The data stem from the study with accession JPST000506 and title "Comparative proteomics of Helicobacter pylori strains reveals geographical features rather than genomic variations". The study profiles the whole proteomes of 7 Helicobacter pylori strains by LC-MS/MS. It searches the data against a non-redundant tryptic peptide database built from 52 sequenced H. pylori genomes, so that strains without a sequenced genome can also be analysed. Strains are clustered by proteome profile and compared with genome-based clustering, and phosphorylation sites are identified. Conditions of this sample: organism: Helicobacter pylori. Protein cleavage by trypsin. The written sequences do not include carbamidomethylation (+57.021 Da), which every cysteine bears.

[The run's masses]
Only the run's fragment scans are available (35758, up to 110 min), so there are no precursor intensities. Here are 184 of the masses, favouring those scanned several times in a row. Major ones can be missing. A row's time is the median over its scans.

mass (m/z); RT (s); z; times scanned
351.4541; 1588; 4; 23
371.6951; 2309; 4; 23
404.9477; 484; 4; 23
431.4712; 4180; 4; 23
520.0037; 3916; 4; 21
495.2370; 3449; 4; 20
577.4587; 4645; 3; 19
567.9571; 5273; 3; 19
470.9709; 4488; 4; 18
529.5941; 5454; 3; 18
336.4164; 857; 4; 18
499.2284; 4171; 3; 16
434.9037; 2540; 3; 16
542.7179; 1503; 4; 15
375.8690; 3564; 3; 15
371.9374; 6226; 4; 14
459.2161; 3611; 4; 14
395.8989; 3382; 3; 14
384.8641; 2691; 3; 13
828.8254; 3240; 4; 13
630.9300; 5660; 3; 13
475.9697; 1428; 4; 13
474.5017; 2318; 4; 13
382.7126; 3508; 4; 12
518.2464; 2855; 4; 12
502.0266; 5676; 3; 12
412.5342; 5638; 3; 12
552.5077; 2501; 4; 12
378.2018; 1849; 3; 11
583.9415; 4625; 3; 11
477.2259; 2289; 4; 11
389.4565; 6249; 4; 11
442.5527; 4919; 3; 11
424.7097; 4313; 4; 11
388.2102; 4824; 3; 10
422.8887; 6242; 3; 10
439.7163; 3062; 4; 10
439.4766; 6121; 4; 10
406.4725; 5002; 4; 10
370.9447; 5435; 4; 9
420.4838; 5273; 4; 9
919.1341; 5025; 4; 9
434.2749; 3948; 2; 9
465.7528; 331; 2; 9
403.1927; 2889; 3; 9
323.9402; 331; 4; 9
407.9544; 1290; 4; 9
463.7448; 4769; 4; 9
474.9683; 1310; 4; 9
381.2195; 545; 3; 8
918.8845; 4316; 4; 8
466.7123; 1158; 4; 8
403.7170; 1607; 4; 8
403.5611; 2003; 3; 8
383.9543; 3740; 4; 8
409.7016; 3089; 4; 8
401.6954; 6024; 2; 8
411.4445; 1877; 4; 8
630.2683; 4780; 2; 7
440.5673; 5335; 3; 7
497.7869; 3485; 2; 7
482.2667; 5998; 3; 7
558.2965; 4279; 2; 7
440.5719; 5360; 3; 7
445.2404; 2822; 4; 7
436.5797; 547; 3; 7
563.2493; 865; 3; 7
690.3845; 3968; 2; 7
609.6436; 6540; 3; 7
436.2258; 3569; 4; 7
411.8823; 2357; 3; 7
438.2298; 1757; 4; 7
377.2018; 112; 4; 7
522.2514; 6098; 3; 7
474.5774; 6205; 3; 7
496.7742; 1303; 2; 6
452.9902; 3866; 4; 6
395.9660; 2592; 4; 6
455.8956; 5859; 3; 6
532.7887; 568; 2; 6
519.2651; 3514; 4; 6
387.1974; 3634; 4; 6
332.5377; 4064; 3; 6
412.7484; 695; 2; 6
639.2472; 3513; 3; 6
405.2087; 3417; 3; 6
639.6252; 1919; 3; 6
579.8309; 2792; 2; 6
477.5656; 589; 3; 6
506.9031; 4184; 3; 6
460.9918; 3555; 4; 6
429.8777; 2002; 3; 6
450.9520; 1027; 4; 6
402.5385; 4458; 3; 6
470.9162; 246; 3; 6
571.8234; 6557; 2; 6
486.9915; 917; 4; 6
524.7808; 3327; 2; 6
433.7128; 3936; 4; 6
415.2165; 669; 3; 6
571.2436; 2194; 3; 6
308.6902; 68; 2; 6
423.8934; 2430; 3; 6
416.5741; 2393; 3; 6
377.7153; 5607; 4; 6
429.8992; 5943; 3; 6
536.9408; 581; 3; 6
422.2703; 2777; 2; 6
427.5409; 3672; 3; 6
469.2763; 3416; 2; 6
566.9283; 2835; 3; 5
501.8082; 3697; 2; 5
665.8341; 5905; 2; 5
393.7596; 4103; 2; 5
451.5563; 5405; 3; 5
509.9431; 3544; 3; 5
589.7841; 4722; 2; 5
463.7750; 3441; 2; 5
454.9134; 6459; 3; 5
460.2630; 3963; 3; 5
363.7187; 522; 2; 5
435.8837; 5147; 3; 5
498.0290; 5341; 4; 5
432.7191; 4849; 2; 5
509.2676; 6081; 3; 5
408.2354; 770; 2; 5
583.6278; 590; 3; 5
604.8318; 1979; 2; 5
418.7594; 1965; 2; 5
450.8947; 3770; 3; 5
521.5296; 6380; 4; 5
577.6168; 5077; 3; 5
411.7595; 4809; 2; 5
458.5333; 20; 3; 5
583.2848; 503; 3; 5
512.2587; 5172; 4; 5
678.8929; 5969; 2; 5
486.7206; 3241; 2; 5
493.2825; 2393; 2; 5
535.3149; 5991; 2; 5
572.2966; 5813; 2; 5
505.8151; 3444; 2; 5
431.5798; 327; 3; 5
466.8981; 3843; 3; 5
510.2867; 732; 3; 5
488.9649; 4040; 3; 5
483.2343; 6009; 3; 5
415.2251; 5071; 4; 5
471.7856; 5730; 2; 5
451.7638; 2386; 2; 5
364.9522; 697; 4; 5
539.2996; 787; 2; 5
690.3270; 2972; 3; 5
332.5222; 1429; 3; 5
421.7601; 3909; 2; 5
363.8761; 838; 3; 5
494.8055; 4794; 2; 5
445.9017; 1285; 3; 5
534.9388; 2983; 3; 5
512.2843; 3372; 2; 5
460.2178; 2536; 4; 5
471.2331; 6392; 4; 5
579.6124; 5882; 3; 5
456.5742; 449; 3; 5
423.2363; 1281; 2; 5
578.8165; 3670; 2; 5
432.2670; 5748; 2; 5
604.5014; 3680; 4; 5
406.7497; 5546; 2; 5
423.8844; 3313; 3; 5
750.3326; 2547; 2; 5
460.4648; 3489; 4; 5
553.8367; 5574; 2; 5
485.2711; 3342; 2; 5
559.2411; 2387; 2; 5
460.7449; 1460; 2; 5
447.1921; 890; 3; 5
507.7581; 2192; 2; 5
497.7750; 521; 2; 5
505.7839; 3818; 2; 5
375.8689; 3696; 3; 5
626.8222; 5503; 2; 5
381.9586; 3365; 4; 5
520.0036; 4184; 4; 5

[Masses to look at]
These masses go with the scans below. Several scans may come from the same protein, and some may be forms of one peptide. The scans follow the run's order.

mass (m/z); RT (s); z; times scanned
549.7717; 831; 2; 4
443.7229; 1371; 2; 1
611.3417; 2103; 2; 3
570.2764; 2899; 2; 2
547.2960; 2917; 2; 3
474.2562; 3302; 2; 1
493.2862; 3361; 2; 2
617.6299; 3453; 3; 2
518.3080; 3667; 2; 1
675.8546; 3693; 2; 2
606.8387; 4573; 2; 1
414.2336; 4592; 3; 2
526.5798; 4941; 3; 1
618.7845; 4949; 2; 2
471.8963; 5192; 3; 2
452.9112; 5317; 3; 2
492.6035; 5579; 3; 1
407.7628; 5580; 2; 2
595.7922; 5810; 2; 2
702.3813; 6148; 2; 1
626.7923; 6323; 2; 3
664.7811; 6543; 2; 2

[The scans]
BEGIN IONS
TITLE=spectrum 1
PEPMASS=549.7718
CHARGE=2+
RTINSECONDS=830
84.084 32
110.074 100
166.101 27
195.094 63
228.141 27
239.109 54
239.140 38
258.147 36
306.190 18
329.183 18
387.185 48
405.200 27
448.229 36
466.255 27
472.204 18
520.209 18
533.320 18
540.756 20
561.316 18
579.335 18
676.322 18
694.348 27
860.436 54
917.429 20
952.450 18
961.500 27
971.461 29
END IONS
Peak annotations: 405.200 [y3] | 860.436 [y7] | 961.500 [y8] | 239.109 [b2] | 579.335 [b5] | 694.348 [b6] | 952.450 [b8] | 258.147 [y2-H2O] | 387.185 [y3-H2O] | 448.229 [b4-H2O] | 561.316 [b5-H2O] | 329.183 [int. TLN] | 472.204 [int. NLDE] | 110.074 [immonium H]
Best candidate: HTLNLDEEK 99%

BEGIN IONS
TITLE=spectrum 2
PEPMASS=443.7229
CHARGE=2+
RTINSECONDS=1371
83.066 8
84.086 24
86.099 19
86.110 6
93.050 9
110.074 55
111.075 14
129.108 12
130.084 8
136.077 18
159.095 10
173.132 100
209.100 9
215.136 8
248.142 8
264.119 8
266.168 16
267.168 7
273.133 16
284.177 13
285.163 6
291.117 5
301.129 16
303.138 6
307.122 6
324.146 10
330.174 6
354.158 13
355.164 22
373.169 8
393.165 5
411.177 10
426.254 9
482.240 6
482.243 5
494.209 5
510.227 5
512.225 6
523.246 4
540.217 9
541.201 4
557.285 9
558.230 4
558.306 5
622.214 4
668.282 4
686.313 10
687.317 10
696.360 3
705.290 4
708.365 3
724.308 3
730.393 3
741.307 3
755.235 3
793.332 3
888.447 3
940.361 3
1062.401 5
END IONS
Peak annotations: 284.177 [y2] | 557.285 [y4] | 686.313 [y5] | 130.084 [y1-NH3] | 86.099 [immonium L/I] | 110.074 [immonium H]
Best candidate: SLESWHK 85%

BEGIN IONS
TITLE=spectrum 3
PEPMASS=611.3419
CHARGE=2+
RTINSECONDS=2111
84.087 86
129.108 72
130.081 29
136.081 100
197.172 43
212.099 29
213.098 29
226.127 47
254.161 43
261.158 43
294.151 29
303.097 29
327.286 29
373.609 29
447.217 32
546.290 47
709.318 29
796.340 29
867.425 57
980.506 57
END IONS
Peak annotations: 261.158 [y2] | 447.217 [y4] | 546.290 [y5] | 867.425 [y8] | 980.506 [y9]
Best candidate: KIIASYVGENK 99%

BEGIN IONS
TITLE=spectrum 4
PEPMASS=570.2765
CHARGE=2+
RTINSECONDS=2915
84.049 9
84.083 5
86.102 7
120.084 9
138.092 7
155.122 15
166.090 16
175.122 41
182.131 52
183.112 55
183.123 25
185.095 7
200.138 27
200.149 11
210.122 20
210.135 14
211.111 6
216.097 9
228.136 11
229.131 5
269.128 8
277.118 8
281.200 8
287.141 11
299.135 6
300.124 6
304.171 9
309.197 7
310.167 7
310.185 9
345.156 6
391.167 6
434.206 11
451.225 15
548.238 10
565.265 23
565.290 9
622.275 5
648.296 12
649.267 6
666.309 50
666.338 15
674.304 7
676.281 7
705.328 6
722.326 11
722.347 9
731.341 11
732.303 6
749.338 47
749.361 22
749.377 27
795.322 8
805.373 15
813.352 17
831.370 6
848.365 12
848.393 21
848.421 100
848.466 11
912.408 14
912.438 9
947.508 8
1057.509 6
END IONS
Peak annotations: 175.122 [y1] | 451.225 [y3] | 565.265 [y4] | 666.309 [y5] | 813.352 [y6] | 912.438 [y7] | 228.136 [b2] | 287.141 [y2-NH3] | 434.206 [y3-NH3] | 548.238 [y4-NH3] | 848.421 [y7-CH4SO] | 210.122 [b2-H2O] | 211.111 [b2-NH3] | 309.197 [b3-H2O] | 200.138 [a2]
Best candidate: QVVM[Oxidation]TNFER 99%

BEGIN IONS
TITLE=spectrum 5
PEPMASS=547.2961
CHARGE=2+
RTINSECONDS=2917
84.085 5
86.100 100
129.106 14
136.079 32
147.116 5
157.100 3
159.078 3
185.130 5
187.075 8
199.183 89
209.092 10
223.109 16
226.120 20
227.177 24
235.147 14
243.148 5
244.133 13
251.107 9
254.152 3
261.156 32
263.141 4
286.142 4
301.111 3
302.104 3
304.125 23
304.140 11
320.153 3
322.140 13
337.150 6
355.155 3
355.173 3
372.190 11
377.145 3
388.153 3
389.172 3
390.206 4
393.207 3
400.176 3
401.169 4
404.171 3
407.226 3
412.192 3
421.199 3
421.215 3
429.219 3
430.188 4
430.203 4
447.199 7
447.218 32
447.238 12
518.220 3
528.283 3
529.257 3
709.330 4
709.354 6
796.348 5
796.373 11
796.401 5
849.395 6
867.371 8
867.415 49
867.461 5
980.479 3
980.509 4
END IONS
Relative to scan 3, the neutral mass is about 128.09 Da lighter. Recurring here: scan 3's y2, y4, y8 and y9.
Peak annotations: 147.116 [y1] | 261.156 [y2] | 447.218 [y4] | 709.354 [y6] | 355.173 [y6++] | 796.373 [y7] | 867.415 [y8] | 980.509 [y9] | 227.177 [b2] | 244.133 [y2-NH3] | 372.190 [y3-H2O] | 430.188 [y4-NH3] | 528.283 [y5-H2O] | 529.257 [y5-NH3] | 849.395 [y8-H2O] | 199.183 [a2] | 159.078 [int. AS] | 185.130 [int. IA] | 263.141 [int. YV] | 286.142 [int. VGE] | 322.140 [int. ASY] | 136.079 [immonium Y]
Best candidate: IIASYVGENK 99%

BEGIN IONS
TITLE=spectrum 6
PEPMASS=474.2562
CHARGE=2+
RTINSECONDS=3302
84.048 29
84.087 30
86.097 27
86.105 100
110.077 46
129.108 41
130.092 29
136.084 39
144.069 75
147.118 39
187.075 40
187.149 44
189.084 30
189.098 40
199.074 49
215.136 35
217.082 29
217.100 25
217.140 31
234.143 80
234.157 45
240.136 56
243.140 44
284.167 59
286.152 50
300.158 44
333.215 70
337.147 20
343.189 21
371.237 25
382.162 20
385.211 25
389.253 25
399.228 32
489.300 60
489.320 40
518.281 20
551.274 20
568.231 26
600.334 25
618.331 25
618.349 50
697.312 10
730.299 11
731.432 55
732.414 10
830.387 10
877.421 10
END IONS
Peak annotations: 234.143 [y2] | 333.215 [y3] | 489.300 [y5] | 618.349 [y6] | 731.432 [y7] | 217.082 [b2] | 600.334 [y6-H2O] | 199.074 [b2-H2O] | 189.084 [a2] | 300.158 [int. LEG] | 385.211 [int. EGVV] | 86.097 [immonium L/I]
Best candidate: DTLEGVVSK 99%

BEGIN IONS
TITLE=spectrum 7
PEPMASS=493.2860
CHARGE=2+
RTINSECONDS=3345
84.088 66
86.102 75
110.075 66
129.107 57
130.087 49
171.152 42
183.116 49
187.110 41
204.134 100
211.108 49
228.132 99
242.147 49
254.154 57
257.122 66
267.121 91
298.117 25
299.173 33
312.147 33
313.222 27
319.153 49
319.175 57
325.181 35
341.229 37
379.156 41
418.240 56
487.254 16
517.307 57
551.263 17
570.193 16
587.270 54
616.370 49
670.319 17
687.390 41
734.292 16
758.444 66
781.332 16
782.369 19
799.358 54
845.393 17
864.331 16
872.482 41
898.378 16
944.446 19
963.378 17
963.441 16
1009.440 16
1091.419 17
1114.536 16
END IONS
Peak annotations: 204.134 [y2] | 517.307 [y5] | 616.370 [y6] | 687.390 [y7] | 758.444 [y8] | 872.482 [y9] | 228.132 [b2] | 299.173 [b3] | 130.087 [y1-NH3] | 187.110 [y2-NH3] | 211.108 [b2-NH3]
Best candidate: LNAAVVVDGK 99%

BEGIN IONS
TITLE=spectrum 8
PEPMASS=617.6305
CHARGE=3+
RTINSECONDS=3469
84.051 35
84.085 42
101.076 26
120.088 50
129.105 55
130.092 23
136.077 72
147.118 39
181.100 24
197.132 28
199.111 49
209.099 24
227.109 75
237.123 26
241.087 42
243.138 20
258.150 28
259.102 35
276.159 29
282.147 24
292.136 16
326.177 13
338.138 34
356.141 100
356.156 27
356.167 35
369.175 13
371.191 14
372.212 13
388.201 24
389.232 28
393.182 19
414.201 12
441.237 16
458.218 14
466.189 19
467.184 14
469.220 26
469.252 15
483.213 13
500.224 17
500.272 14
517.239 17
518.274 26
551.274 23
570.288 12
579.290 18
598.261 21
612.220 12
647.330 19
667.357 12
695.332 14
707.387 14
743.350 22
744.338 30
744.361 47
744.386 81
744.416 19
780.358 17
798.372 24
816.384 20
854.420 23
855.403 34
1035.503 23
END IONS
Peak annotations: 276.159 [y2] | 389.232 [y3] | 518.274 [y4] | 647.330 [y5] | 744.386 [y6] | 1035.503 [y8] | 388.201 [b3] | 517.239 [b4] | 816.384 [b7] | 258.150 [y2-H2O] | 372.212 [y3-NH3] | 500.272 [y4-H2O] | 854.420 [y7-H2O] | 855.403 [y7-NH3] | 500.224 [b4-NH3] | 798.372 [b7-H2O] | 136.077 [immonium Y]
Best candidate: MKQEPTTYQPEEIEK 99%

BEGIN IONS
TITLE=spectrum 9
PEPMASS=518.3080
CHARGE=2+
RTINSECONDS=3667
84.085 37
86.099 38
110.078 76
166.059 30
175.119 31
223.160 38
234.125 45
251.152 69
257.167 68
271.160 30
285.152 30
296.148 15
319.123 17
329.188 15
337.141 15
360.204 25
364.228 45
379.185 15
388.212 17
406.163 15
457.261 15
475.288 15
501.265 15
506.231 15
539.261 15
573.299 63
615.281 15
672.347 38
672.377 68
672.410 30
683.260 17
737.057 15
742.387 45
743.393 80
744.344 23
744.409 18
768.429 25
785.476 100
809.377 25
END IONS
Peak annotations: 175.119 [y1] | 573.299 [y5] | 672.377 [y6] | 785.476 [y7] | 251.152 [b2] | 364.228 [b3] | 768.429 [y7-NH3] | 223.160 [a2] | 86.099 [immonium L/I]
Best candidate: LHLVGNINR 98%

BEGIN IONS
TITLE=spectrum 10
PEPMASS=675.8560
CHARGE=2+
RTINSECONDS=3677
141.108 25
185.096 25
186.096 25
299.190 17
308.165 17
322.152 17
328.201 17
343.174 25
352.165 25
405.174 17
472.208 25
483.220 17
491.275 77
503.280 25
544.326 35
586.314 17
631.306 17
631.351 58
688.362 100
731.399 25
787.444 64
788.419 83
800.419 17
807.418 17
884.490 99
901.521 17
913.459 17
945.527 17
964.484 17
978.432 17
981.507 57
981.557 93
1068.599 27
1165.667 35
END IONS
Peak annotations: 544.326 [y5] | 631.351 [y6] | 688.362 [y7] | 787.444 [y8] | 884.490 [y9] | 981.557 [y10] | 491.275 [y10++] | 1068.599 [y11] | 343.174 [y3-NH3] | 352.165 [b4-H2O]
Best candidate: ANPSPPVGSALGQR 75%

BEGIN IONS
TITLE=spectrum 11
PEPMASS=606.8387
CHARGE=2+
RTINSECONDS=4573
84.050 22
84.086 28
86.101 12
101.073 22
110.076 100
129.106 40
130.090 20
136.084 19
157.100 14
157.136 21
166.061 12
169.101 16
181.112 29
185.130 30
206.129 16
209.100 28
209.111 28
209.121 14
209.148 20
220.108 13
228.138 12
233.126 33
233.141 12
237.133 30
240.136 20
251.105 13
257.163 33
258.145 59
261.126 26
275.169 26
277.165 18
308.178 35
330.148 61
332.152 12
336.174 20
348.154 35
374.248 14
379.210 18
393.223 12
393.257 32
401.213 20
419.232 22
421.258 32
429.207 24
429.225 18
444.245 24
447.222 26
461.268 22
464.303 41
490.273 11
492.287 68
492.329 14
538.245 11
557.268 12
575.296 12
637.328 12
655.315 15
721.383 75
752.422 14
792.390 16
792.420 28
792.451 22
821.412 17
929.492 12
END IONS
Peak annotations: 275.169 [y2] | 461.268 [y4] | 721.383 [y6] | 792.420 [y7] | 929.492 [y8] | 185.130 [b2] | 421.258 [b4] | 492.287 [b5] | 752.422 [b7] | 258.145 [y2-NH3] | 444.245 [y4-NH3] | 821.412 [b8-H2O] | 157.136 [a2] | 393.257 [a4] | 348.154 [int. PYS] | 447.222 [int. PYSV]
Best candidate: LAVHAPYSVQK 99%

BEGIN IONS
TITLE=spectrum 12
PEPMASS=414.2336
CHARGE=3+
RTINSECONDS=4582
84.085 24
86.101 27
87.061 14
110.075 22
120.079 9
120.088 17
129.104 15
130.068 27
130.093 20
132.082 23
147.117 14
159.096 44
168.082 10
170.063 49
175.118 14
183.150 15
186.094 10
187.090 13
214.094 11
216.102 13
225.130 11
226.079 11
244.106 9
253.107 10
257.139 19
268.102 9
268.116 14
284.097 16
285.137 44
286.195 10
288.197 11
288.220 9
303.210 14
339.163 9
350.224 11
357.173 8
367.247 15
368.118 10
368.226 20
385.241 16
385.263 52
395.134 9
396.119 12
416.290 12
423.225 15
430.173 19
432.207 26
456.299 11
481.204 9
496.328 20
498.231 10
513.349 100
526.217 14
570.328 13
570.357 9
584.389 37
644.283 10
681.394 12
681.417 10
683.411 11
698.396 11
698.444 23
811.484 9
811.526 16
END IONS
Peak annotations: 303.210 [y2] | 416.290 [y3] | 513.349 [y4] | 584.389 [y5] | 698.444 [y6] | 811.526 [y7] | 430.173 [b3] | 129.104 [y1-H2O] | 496.328 [y4-NH3] | 681.394 [y6-NH3] | 284.097 [b2-NH3] | 367.247 [int. PLR]
Best candidate: WNEINAPLRK 99%

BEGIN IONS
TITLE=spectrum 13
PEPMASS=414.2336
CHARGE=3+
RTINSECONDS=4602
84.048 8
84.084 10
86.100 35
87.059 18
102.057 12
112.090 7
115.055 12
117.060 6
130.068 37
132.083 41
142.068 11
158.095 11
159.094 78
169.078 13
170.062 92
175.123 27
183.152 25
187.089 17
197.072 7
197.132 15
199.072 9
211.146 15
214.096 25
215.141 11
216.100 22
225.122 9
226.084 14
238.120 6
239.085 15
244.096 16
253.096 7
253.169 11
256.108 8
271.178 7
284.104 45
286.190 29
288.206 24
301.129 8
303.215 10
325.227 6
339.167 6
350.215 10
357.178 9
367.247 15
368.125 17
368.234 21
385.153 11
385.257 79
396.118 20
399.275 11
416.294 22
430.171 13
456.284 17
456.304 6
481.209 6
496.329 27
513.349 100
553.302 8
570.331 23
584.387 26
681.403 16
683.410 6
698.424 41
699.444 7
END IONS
Same precursor as scan 12 and at about the same time. The peaks in common include scan 12's b3, y2, y3, y4 and y5.
Peak annotations: 303.215 [y2] | 416.294 [y3] | 513.349 [y4] | 584.387 [y5] | 698.424 [y6] | 271.178 [y7+++] | 301.129 [b2] | 430.171 [b3] | 286.190 [y2-NH3] | 681.403 [y6-NH3] | 284.104 [b2-NH3] | 339.167 [int. NEI-H2O] | 357.178 [int. NEI] | 367.247 [int. PLR]
Best candidate: WNEINAPLRK 99%

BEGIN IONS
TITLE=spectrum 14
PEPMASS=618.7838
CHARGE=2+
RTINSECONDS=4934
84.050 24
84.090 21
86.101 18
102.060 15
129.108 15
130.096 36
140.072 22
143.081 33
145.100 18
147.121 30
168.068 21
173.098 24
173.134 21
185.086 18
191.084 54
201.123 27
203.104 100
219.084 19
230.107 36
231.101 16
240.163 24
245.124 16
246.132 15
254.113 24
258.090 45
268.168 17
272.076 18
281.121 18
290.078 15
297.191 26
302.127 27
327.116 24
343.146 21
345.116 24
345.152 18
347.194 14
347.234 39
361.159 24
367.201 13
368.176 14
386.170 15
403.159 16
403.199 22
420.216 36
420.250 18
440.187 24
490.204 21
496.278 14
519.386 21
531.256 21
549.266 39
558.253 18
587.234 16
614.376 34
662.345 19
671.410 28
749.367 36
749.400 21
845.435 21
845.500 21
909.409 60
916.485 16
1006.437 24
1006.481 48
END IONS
Peak annotations: 549.266 [y4] | 662.345 [y5] | 749.400 [y6] | 909.409 [y7] | 1006.481 [y8] | 231.101 [b2] | 403.199 [y3-NH3] | 531.256 [y4-H2O] | 203.104 [a2]
Best candidate: TEPCSLECLK 98%

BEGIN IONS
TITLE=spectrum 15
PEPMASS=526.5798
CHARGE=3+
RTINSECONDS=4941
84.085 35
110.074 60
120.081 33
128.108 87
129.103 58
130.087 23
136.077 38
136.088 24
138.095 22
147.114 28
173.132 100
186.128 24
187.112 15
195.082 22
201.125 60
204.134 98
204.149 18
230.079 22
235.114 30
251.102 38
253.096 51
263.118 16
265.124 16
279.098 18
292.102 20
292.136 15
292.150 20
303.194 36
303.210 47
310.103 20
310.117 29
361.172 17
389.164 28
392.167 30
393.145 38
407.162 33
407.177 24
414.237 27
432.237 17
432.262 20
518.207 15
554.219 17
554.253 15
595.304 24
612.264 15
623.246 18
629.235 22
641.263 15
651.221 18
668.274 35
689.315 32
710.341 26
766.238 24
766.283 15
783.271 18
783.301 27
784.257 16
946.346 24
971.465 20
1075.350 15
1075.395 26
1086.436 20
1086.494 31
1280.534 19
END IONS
Peak annotations: 147.114 [y1] | 204.134 [y2] | 303.210 [y3] | 432.237 [y4] | 595.304 [y5] | 710.341 [y6] | 971.465 [y8] | 1086.494 [y9] | 612.264 [y10++] | 1280.534 [y11] | 689.315 [y12++] | 201.125 [b2] | 129.103 [y1-H2O] | 130.087 [y1-NH3] | 187.112 [y2-NH3] | 414.237 [y4-H2O] | 173.132 [a2] | 310.117 [int. GHD] | 393.145 [int. NDY] | 110.074 [immonium H] | 120.081 [immonium F] | 136.077 [immonium Y]
Best candidate: VTPGHDFNDYEVGK 99%

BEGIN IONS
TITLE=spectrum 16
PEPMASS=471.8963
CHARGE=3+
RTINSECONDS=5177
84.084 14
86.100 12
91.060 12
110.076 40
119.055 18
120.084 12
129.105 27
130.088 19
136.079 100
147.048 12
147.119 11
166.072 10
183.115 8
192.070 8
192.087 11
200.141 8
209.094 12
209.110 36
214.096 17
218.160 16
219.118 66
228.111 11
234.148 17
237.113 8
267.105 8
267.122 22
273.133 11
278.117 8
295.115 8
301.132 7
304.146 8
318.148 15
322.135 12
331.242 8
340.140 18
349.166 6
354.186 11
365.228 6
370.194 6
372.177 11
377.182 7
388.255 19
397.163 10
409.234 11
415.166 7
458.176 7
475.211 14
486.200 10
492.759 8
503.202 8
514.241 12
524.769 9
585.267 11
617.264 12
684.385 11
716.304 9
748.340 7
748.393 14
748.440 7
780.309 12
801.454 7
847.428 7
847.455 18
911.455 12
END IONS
Peak annotations: 388.255 [y4] | 748.393 [y7] | 911.455 [y8] | 524.769 [y9++] | 295.115 [b2] | 503.202 [b4] | 780.309 [b6] | 130.088 [y1-NH3] | 475.211 [a4]
Best candidate: YMAHYNVM[Oxidation]GLAK 90%

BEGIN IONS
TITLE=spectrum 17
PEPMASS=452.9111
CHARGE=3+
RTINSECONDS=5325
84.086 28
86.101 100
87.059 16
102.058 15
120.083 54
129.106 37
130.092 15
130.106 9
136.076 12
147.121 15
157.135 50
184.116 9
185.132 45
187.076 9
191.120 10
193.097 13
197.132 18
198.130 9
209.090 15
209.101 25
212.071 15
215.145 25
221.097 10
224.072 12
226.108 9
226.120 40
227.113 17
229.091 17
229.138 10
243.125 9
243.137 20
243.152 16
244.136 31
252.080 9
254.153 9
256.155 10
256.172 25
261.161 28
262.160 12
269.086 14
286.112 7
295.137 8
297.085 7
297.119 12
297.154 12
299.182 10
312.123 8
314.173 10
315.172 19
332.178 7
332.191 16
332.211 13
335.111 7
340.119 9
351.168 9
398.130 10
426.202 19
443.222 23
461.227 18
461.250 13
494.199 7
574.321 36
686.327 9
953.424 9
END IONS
Peak annotations: 332.191 [y3] | 461.227 [y4] | 574.321 [y5] | 185.132 [b2] | 315.172 [y3-NH3] | 443.222 [y4-H2O] | 686.327 [y6-NH3] | 157.135 [a2]
Best candidate: ALALNNGEIEANK 90%

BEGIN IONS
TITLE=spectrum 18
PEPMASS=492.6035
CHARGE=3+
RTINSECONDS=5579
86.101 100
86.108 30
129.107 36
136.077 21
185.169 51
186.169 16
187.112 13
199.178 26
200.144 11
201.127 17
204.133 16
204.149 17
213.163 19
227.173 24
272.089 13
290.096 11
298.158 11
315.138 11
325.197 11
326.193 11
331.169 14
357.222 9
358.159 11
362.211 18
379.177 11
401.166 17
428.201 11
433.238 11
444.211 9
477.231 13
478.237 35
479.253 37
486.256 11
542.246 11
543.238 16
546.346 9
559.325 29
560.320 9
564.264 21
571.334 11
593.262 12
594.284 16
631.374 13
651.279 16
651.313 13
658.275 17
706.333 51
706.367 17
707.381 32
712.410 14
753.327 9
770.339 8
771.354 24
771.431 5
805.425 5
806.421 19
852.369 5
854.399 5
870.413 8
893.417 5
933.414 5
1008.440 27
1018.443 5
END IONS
Peak annotations: 204.133 [y2] | 477.231 [y5] | 564.264 [y6] | 651.279 [y7] | 893.417 [y9] | 1008.440 [y10] | 227.173 [b2] | 712.410 [b6] | 199.178 [a2]
Best candidate: LLIKDEISSDSAKG 90%

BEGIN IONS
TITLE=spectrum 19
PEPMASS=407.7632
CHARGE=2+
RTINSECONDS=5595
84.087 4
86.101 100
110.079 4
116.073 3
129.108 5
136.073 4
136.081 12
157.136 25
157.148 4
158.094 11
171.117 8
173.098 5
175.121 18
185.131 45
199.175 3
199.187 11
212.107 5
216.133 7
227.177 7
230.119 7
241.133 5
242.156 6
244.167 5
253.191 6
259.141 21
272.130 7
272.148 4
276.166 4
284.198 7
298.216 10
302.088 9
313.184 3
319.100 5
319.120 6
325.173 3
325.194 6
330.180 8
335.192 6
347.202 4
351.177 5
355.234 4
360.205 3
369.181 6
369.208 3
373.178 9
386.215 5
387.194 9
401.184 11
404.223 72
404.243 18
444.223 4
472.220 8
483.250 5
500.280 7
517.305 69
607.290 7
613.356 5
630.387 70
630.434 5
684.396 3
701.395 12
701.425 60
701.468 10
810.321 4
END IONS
Peak annotations: 175.121 [y1] | 276.166 [y2] | 347.202 [y3] | 404.223 [y4] | 517.305 [y5] | 630.387 [y6] | 701.425 [y7] | 185.131 [b2] | 298.216 [b3] | 158.094 [y1-NH3] | 259.141 [y2-NH3] | 330.180 [y3-NH3] | 386.215 [y4-H2O] | 387.194 [y4-NH3] | 500.280 [y5-NH3] | 613.356 [y6-NH3] | 684.396 [y7-NH3] | 157.136 [a2] | 284.198 [int. LLG] | 355.234 [int. ALLG]
Best candidate: IALLGATR 99%

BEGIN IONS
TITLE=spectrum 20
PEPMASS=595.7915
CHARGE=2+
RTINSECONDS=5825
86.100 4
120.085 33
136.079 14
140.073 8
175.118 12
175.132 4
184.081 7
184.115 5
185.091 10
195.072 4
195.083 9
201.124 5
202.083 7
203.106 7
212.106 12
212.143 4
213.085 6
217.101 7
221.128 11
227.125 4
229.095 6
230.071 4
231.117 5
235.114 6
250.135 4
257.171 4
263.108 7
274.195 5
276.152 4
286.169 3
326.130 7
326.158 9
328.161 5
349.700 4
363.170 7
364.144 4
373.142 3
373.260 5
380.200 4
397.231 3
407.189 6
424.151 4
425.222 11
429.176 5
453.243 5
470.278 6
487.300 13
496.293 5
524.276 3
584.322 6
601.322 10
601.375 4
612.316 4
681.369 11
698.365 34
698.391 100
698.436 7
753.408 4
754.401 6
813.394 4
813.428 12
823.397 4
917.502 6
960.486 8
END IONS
Peak annotations: 175.118 [y1] | 373.260 [y3] | 487.300 [y4] | 698.391 [y6] | 349.700 [y6++] | 813.428 [y7] | 960.486 [y8] | 470.278 [y4-NH3] | 584.322 [y5-NH3] | 681.369 [y6-NH3] | 213.085 [b2-H2O] | 203.106 [a2] | 328.161 [int. NNV]
Best candidate: ETFDPNNVVR 99%

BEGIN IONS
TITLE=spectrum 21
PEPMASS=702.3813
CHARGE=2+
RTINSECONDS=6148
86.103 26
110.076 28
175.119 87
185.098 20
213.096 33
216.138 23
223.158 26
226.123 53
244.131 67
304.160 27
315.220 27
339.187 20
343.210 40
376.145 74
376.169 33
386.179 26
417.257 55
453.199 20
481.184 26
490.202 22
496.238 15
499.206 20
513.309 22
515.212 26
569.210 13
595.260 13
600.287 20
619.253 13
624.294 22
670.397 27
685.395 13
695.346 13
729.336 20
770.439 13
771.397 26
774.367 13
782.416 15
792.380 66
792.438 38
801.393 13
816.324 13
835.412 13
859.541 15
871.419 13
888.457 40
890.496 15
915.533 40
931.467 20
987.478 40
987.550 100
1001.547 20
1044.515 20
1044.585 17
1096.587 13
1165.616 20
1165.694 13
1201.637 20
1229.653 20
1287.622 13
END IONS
Peak annotations: 175.119 [y1] | 304.160 [y2] | 695.346 [y5] | 792.380 [y6] | 244.131 [b3] | 1229.653 [b11] | 774.367 [y6-H2O] | 931.467 [y7-NH3] | 226.123 [b3-H2O] | 216.138 [a3]
Best candidate: VSGVIRPYDIER 90%

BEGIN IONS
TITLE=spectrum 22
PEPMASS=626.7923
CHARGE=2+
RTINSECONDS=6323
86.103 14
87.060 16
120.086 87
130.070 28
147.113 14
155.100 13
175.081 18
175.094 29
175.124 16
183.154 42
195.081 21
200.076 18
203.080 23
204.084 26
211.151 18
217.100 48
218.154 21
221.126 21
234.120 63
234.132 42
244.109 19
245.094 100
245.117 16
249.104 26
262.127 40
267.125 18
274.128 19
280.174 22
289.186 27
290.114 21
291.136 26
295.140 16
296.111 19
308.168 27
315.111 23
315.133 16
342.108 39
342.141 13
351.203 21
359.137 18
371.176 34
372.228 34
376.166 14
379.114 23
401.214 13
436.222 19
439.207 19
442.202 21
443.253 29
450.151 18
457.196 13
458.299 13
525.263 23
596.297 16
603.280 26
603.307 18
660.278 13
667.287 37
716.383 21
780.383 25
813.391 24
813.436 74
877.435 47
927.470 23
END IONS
Peak annotations: 147.113 [y1] | 218.154 [y2] | 289.186 [y3] | 436.222 [y4] | 667.287 [y6] | 780.383 [y7] | 877.435 [y8] | 376.166 [b3] | 372.228 [y4-CH4SO] | 716.383 [y7-CH4SO] | 813.436 [y8-CH4SO] | 927.470 [y9-CH4SO] | 244.109 [b2-H2O] | 245.094 [b2-NH3] | 359.137 [b3-NH3] | 234.120 [a2] | 371.176 [int. PLC] | 379.114 [int. CAM[Oxidation]] | 450.151 [int. CAM[Oxidation]A]
Best candidate: NFNPLCAM[Oxidation]AAK 95%

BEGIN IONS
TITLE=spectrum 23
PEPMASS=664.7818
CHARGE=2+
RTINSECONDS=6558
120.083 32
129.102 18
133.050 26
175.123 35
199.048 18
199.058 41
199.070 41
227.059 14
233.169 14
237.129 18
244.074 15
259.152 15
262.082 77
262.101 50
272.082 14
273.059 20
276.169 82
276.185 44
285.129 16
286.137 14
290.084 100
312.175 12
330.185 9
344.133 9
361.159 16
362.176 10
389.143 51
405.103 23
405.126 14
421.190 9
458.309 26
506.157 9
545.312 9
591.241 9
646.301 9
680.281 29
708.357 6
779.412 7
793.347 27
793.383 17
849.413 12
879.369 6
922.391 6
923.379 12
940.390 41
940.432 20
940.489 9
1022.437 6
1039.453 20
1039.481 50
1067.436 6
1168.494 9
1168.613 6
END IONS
Peak annotations: 276.169 [y2] | 793.347 [y6] | 940.432 [y7] | 1039.481 [y8] | 290.084 [b2] | 389.143 [b3] | 922.391 [y7-H2O] | 923.379 [y7-NH3] | 262.082 [a2] | 361.159 [a3] | 421.190 [int. FLC] | 506.157 [int. CEDT] | 120.083 [immonium F]
Best candidate: CEVFLCEDTR 90%

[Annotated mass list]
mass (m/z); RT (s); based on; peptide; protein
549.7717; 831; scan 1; HTLNLDEEK; M3 family oligoendopeptidase (A0A7K1NZH6)
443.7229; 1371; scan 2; SLESWHK; a variant or close relative of surE
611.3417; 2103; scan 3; KIIASYVGENK; scoA
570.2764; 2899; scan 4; QVVM[Oxidation]TNFER; M3 family oligoendopeptidase (A0A7K1NZH6)
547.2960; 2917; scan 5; IIASYVGENK; scoA
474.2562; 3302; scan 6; DTLEGVVSK; Sodium/glutamate symporter (A0AB36KDE1)
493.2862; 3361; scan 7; LNAAVVVDGK; Flagellar M-ring protein (A0A2A6XDU5)
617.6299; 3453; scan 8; MKQEPTTYQPEEIEK; valS
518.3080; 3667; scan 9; LHLVGNINR; selA
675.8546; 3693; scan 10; ANPSPPVGSALGQR (uncertain); -
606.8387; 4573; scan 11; LAVHAPYSVQK; Metal-dependent hydrolase (A0A7K1NYB4)
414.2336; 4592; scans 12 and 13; WNEINAPLRK; fabI
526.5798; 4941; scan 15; VTPGHDFNDYEVGK; valS
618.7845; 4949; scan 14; TEPCSLECLK; IS701 family transposase (A0AB73QNB7)
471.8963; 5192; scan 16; YMAHYNVM[Oxidation]GLAK; fabI
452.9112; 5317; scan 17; ALALNNGEIEANK; a variant or close relative of Metal-dependent hydrolase (A0A7K1NYB4)
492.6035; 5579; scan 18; LLIKDEISSDSAKG; Flagellar M-ring protein (A0A2A6XDU5)
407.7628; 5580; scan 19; IALLGATR; Metal-dependent hydrolase (A0A7K1NYB4)
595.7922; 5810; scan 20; ETFDPNNVVR; Flagellar M-ring protein (A0A2A6XDU5)
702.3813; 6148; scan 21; VSGVIRPYDIER; flgH
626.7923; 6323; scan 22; NFNPLCAM[Oxidation]AAK; scoA
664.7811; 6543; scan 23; CEVFLCEDTR; rsmI

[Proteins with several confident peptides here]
- Scans 1 and 4: 2 peptides of M3 family oligoendopeptidase (F7218_01730, A0A7K1NZH6). These scans cover residues 135-143 and 436-444 of its 578 residues.
- Scans 3, 5 and 22: 3 peptides of Succinyl-CoA:3-ketoacid coenzyme A transferase subunit A (scoA, P56006). These scans cover residues 72-82 and 173-183 of its 232 residues.
- Scans 7, 18 and 20: 3 peptides of Flagellar M-ring protein (BB413_03765, A0A2A6XDU5). These scans cover residues 285-294, 364-373 and 554-567 of its 567 residues.
- Scans 8 and 15: 2 peptides of Valine--tRNA ligase (valS, P56000). These scans cover residues 3-17 and 279-292 of its 874 residues.
- Scans 11, 17 and 19: 3 peptides of Metal-dependent hydrolase (F7218_00820, A0A7K1NYB4) or of its close relatives.
- Scans 12, 13 and 16: 2 peptides of Enoyl-[acyl-carrier-protein] reductase [NADH] FabI (fabI, O24990). These scans cover residues 151-162 and 208-217 of its 275 residues.